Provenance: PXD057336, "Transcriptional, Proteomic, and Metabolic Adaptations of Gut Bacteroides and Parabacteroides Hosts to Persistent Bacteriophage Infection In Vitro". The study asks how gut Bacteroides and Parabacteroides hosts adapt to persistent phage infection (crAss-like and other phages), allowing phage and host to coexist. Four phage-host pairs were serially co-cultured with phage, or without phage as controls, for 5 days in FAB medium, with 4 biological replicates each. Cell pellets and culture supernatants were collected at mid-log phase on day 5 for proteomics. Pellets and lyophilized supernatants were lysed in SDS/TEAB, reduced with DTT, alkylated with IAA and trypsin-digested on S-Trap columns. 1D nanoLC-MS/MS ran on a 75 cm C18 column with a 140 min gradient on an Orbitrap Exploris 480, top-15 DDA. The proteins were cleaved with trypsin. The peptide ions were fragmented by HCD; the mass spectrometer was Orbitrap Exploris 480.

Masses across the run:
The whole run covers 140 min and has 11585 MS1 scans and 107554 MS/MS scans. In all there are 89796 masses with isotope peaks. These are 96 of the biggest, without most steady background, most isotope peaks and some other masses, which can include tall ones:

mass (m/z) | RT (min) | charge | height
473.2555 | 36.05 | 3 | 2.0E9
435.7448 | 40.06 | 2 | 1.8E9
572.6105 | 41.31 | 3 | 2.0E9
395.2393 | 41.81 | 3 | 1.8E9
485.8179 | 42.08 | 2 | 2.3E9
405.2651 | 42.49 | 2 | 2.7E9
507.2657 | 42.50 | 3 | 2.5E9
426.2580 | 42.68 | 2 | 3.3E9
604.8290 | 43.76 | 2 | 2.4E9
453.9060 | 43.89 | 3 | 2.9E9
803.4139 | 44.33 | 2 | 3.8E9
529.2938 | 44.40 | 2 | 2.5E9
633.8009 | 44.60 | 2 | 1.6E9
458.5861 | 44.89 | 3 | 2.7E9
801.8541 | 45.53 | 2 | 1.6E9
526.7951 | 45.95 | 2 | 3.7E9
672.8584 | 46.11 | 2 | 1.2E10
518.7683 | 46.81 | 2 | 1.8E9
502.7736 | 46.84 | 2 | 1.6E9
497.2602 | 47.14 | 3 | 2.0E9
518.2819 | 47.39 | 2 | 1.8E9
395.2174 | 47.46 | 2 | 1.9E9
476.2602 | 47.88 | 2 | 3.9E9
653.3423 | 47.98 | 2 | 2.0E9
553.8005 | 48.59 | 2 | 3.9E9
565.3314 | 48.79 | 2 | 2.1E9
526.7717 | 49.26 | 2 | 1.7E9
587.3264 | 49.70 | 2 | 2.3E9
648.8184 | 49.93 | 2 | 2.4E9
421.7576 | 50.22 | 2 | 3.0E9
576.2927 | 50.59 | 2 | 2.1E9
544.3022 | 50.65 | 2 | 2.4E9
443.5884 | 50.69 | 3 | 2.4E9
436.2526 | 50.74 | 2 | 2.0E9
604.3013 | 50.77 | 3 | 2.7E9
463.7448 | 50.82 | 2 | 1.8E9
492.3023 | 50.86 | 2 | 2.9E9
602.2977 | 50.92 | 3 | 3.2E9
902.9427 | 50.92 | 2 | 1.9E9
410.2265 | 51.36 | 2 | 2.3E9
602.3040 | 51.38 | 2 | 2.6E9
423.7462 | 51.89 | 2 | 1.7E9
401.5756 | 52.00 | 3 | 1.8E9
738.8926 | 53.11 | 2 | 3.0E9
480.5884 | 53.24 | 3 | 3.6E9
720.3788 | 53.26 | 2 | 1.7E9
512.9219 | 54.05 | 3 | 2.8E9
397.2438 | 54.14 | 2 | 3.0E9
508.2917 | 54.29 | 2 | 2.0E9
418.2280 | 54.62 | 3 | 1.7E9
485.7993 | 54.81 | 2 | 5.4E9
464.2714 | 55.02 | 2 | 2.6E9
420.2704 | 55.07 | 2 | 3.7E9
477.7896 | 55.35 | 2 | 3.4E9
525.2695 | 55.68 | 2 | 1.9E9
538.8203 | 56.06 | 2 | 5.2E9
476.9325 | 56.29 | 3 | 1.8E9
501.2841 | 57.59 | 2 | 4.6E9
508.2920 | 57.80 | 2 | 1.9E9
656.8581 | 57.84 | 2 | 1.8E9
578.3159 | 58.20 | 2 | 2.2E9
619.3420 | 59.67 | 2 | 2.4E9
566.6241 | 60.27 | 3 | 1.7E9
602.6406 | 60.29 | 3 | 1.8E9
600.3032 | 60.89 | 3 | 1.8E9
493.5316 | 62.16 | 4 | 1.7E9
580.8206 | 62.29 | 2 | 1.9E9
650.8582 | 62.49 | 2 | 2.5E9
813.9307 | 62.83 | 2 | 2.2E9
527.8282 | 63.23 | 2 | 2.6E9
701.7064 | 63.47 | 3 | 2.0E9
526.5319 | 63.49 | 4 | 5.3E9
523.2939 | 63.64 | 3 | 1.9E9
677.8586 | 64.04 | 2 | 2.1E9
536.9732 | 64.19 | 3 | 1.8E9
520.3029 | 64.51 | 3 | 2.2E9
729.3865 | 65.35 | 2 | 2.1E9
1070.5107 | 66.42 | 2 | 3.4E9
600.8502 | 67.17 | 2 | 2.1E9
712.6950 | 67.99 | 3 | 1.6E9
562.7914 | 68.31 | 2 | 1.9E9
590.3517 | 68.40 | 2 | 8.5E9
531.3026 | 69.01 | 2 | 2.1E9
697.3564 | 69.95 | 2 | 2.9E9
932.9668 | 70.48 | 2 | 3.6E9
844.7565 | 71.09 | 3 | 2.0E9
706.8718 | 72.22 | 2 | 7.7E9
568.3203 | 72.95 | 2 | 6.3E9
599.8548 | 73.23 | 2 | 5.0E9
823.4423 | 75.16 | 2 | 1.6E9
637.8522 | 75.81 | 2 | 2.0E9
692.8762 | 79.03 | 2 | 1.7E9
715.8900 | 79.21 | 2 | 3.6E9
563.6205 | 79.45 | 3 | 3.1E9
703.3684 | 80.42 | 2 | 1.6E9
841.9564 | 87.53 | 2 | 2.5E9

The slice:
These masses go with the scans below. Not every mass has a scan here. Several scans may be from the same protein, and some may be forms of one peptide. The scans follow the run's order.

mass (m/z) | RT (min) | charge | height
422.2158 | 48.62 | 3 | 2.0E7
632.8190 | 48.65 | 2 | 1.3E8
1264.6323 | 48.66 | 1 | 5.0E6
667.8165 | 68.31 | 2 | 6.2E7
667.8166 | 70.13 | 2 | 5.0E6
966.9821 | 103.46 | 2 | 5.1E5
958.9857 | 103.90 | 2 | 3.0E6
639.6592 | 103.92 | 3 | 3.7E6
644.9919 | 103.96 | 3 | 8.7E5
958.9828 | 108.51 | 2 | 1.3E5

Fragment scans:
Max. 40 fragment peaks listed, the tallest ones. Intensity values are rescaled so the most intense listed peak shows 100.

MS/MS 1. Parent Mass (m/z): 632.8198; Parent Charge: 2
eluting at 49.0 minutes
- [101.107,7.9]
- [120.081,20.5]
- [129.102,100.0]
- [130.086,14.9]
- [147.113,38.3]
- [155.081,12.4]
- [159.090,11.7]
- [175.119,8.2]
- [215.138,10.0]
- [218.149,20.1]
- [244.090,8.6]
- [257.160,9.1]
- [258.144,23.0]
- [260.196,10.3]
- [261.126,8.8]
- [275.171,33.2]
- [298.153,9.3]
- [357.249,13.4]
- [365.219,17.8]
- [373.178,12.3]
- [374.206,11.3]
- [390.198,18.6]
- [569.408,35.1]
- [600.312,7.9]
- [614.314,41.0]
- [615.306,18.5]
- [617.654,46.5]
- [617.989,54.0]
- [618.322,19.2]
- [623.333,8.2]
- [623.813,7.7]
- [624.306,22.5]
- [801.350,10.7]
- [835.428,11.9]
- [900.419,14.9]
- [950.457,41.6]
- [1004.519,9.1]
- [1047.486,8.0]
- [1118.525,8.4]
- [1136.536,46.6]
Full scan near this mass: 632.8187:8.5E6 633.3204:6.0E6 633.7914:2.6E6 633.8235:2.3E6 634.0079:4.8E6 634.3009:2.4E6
Likeliest peptide: KWDENQVFAK
Conf.: high, 99%
Close rivals: none close
Protein: Isoleucine--tRNA ligase (ileS, A0A6N2TT18, Bacteroides intestinalis)
Ions assigned: 101.107 a1+; 120.081 immonium F; 129.102 y1-H2O+; 130.086 y1-NH3+; 147.113 y1+; 159.090 immonium W; 218.149 y2+; 298.153 b2-NH3+; 365.219 y3+; 623.813 precursor-H2O++; 624.306 precursor-NH3++; 801.350 b6+; 835.428 y7+; 900.419 b7+; 950.457 y8+; 1047.486 b8+; 1118.525 b9+; 1136.536 y9+

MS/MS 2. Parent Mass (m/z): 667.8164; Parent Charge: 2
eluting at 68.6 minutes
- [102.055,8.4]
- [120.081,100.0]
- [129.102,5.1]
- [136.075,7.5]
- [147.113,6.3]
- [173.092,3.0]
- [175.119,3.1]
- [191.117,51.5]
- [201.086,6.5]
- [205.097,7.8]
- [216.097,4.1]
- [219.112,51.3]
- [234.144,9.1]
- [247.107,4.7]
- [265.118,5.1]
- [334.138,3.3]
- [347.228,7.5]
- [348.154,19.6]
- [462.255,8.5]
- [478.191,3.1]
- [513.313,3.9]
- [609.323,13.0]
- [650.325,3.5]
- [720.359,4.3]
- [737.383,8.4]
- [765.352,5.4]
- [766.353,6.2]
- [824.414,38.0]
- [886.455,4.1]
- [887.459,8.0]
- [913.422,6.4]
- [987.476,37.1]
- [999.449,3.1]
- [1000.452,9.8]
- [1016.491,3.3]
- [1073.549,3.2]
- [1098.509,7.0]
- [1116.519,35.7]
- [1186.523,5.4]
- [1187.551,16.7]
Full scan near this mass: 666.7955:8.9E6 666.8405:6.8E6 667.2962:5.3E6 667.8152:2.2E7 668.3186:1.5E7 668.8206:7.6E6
Likeliest peptide: FAEYSQFDLSK
Conf.: high, 99%
Close rivals: none close
Protein: Isoleucine--tRNA ligase (ileS, A0A6N2TT18, Bacteroides intestinalis)
Ions assigned: 102.055 immonium E; 120.081 immonium F; 129.102 y1-H2O+; 136.075 immonium Y; 147.113 y1+; 173.092 int(AE-CO); 191.117 a2+; 201.086 int(AE); 216.097 int(SQ); 219.112 b2+; 234.144 y2+; 347.228 y3+; 348.154 b3+; 462.255 y4+; 478.191 int(SQFD); 609.323 y5+; 720.359 y6-NH3+; 737.383 y6+; 824.414 y7+; 987.476 y8+; 1098.509 y9-H2O+; 1116.519 y9+; 1187.551 y10+
Probably mixed in: FGESFDEAQFR (2+, m/z 666.80): 175.119 y1+; 205.097 b2+; 334.138 b3+; 650.325 y5+; 765.352 y6+; 999.449 y8+

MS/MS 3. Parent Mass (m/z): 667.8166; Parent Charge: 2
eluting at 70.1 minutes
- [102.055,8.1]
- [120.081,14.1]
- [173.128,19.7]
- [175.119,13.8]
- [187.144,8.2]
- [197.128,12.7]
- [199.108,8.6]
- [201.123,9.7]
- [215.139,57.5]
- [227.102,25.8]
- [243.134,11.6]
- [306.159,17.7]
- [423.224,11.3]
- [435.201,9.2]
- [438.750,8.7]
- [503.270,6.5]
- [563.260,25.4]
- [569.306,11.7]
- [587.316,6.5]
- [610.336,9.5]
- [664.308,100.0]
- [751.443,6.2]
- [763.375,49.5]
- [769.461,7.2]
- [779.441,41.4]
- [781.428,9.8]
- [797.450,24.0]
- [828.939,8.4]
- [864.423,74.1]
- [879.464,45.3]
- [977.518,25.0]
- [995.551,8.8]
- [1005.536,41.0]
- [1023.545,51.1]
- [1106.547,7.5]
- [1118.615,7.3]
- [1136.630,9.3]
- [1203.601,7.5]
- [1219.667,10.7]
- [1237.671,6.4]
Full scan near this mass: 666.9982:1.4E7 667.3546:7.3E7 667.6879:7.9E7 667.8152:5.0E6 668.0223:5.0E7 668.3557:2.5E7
Likeliest peptide: FAEYSQFDLSK
Conf.: low, 60%
Close rivals: none close
Protein: Isoleucine--tRNA ligase (ileS, A0A6N2TT18, Bacteroides intestinalis), if the peptide is right
Ions assigned: 102.055 immonium E; 120.081 immonium F
Probably mixed in: ELTSRPLPEITVTQEMR (3+, m/z 667.35): 175.119 y1+; 243.134 b2+; 306.159 y2+; 435.201 y3+; 563.260 y4+; 587.316 b5+; 664.308 y5+; 763.375 y6+; 797.450 b7+; 864.423 y7+; 1023.545 b9+; 1106.547 y9+; 1136.630 b10+; 1203.601 y10+; 1237.671 b11+

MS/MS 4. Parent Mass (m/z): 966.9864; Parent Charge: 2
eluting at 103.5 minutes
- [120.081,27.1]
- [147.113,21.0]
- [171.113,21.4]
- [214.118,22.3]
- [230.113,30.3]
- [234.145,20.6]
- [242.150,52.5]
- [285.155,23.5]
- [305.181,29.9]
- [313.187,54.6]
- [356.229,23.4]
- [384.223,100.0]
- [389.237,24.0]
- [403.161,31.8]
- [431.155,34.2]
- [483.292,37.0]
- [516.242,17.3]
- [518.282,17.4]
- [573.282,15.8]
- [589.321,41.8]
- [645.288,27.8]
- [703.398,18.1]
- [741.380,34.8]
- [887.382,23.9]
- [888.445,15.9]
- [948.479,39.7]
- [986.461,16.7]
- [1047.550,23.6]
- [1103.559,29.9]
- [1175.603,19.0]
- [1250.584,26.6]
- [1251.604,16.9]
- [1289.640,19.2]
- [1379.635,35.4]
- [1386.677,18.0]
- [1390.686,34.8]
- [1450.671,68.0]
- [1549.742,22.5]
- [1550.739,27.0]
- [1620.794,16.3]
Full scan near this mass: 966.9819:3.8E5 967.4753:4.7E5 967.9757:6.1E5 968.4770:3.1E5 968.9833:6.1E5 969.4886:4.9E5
Likeliest peptide: AVAAAVAEM(+15.99)SQDAIAELEK
Conf.: high, 99%
Close rivals: none close
Protein: a variant or close relative of Isoleucine--tRNA ligase (ileS, A0A6N2TT18, Bacteroides intestinalis)
Ions assigned: 147.113 y1+; 171.113 b2+; 214.118 int(AAA); 242.150 b3+; 313.187 b4+; 356.229 a5+; 384.223 b5+; 389.237 y3+; 483.292 b6+; 518.282 y4+; 589.321 y5+; 1103.559 y10+; 1250.584 y11+; 1379.635 y12+; 1386.677 y13-CH4SO+; 1450.671 y13+; 1549.742 y14+; 1550.739 y14+ 13C

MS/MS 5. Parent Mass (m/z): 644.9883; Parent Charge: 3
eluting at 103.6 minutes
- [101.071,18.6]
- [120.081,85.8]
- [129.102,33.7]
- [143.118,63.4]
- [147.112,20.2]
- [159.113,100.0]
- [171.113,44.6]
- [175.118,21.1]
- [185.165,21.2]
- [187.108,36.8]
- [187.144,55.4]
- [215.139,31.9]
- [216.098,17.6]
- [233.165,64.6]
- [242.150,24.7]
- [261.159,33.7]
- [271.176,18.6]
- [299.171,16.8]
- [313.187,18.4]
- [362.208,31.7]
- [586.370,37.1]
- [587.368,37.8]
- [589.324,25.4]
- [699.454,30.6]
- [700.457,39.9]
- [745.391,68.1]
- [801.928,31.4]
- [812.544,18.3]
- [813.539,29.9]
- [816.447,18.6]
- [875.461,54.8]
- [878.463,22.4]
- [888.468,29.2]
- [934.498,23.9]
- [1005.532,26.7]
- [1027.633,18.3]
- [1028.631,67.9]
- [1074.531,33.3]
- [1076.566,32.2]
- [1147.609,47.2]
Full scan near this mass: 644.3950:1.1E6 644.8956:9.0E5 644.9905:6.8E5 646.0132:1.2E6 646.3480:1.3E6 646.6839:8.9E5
The same neutral mass as scan 4, in a different charge state and at about the same time. Shared peaks include scan 4's b2+, b3+, b4+, y1+ and y5+.
Likeliest peptide: AVAAAVAEM(+15.99)SQDAIAELEK
Conf.: fairly high, 90%
Close rivals: none close
Protein: a variant or close relative of Isoleucine--tRNA ligase (ileS, A0A6N2TT18, Bacteroides intestinalis)
Ions assigned: 101.071 immonium Q; 129.102 y1-H2O+; 143.118 a2+; 147.112 y1+; 171.113 b2+; 242.150 b3+; 313.187 b4+; 589.324 y5+; 888.468 y8+

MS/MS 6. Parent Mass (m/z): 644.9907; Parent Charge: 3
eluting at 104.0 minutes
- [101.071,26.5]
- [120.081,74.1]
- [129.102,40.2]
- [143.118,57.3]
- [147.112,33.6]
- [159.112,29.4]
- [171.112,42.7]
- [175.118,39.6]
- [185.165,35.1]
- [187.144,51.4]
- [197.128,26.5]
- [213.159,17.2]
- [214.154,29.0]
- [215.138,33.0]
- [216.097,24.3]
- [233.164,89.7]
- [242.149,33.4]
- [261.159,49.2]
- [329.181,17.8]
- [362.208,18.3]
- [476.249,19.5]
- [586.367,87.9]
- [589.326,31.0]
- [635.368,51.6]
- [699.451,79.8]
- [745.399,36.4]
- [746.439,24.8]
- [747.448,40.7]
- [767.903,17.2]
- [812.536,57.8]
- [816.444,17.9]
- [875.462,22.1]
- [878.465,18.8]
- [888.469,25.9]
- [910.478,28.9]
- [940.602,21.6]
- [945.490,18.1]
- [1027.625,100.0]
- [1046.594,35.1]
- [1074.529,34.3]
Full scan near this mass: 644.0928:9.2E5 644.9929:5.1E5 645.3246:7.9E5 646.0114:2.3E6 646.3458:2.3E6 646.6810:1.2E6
Same precursor as scan 5 and at about the same time. Recurring here: scan 5's b2+, b3+, y1+ and y8+.
Likeliest peptide: AVAAAVAEM(+15.99)SQDAIAELEK
Conf.: fairly high, 90%
Close rivals: none close
Protein: a variant or close relative of Isoleucine--tRNA ligase (ileS, A0A6N2TT18, Bacteroides intestinalis)
Ions assigned: 101.071 immonium Q; 129.102 y1-H2O+; 143.118 a2+; 147.112 y1+; 171.112 b2+; 214.154 a3+; 242.149 b3+; 888.469 y8+
Probably mixed in: IFSQLIGQLIR (2+, m/z 644.40): 175.118 y1+; 261.159 b2+; 476.249 b4+; 586.367 y5+; 699.451 y6+; 812.536 y7+; 1027.625 y9+

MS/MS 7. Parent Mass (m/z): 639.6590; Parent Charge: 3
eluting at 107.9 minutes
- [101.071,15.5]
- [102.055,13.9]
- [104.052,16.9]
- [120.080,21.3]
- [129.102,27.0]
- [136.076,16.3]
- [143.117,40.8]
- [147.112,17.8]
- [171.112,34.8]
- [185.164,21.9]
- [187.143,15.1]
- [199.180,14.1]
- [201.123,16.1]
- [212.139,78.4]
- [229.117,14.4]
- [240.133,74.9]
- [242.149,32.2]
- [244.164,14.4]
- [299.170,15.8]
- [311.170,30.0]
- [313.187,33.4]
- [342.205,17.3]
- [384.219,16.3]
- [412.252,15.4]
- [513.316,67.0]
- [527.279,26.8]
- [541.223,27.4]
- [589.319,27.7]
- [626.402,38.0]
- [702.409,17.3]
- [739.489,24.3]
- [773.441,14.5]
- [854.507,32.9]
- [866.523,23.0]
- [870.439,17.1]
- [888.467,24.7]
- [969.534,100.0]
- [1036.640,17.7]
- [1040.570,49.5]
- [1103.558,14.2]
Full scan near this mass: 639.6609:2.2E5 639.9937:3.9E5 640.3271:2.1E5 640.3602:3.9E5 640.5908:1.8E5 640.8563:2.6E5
Compared with scan 5, the neutral mass is about 15.99 Da lighter. Shared peaks include scan 5's b2+, b3+, b4+, y1+, y5+ and y8+.
Likeliest peptide: AVAAAVAEMSQDAIAELEK
Conf.: high, 99%
Close rivals: none close
Protein: a variant or close relative of Isoleucine--tRNA ligase (ileS, A0A6N2TT18, Bacteroides intestinalis)
Ions assigned: 101.071 immonium Q; 102.055 immonium E; 104.052 immonium M; 129.102 y1-H2O+; 143.117 a2+; 147.112 y1+; 171.112 b2+; 242.149 b3+; 313.187 b4+; 384.219 b5+; 589.319 y5+; 702.409 y6+; 773.441 y7+; 888.467 y8+; 1103.558 y10+

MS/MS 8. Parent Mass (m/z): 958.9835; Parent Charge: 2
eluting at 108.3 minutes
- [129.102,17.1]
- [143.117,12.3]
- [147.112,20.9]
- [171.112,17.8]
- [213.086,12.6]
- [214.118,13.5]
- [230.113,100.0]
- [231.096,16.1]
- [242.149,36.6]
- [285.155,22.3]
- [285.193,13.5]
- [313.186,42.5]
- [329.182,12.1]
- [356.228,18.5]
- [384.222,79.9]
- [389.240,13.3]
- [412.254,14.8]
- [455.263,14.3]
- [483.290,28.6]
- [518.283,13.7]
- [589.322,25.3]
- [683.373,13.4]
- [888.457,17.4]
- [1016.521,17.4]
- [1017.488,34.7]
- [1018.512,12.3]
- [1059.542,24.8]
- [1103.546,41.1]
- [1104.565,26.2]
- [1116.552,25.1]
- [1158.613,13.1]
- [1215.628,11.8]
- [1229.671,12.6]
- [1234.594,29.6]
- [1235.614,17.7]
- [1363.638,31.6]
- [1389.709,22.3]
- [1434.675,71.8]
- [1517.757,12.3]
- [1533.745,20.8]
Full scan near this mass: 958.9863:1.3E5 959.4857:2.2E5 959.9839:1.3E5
The same neutral mass as scan 7, at another charge and at about the same time. Shared peaks include scan 7's b2+, b3+, b4+, b5+, y1+, y5+, y8+ and y10+.
Likeliest peptide: AVAAAVAEMSQDAIAELEK
Conf.: high, 99%
Close rivals: none close
Protein: a variant or close relative of Isoleucine--tRNA ligase (ileS, A0A6N2TT18, Bacteroides intestinalis)
Ions assigned: 129.102 y1-H2O+; 143.117 a2+; 147.112 y1+; 171.112 b2+; 214.118 int(AAA); 242.149 b3+; 285.193 a4+; 313.186 b4+; 356.228 a5+; 384.222 b5+; 389.240 y3+; 483.290 b6+; 518.283 y4+; 589.322 y5+; 683.373 b8+; 888.457 y8+; 1016.521 y9+; 1103.546 y10+; 1234.594 y11+; 1363.638 y12+; 1434.675 y13+; 1533.745 y14+

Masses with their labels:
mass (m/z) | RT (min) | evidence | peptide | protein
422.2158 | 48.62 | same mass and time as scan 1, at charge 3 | KWDENQVFAK | ileS
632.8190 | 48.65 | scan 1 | KWDENQVFAK | ileS
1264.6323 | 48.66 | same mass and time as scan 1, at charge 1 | KWDENQVFAK | ileS
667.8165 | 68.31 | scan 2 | FAEYSQFDLSK | ileS
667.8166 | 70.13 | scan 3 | FAEYSQFDLSK (uncertain) | ileS, if the peptide is right
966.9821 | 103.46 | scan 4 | AVAAAVAEM(+15.99)SQDAIAELEK | a variant or close relative of ileS
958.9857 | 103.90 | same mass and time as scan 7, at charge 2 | AVAAAVAEMSQDAIAELEK | a variant or close relative of ileS
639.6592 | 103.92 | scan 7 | AVAAAVAEMSQDAIAELEK | a variant or close relative of ileS
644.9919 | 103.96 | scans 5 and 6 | AVAAAVAEM(+15.99)SQDAIAELEK | a variant or close relative of ileS
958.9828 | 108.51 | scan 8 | AVAAAVAEMSQDAIAELEK | a variant or close relative of ileS

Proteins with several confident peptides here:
- Scans 1, 2, 4, 5, 6, 7 and 8: 3 peptides of Isoleucine--tRNA ligase (ileS, A0A6N2TT18, Bacteroides intestinalis) or of its close relatives. Scan 3 may belong here too.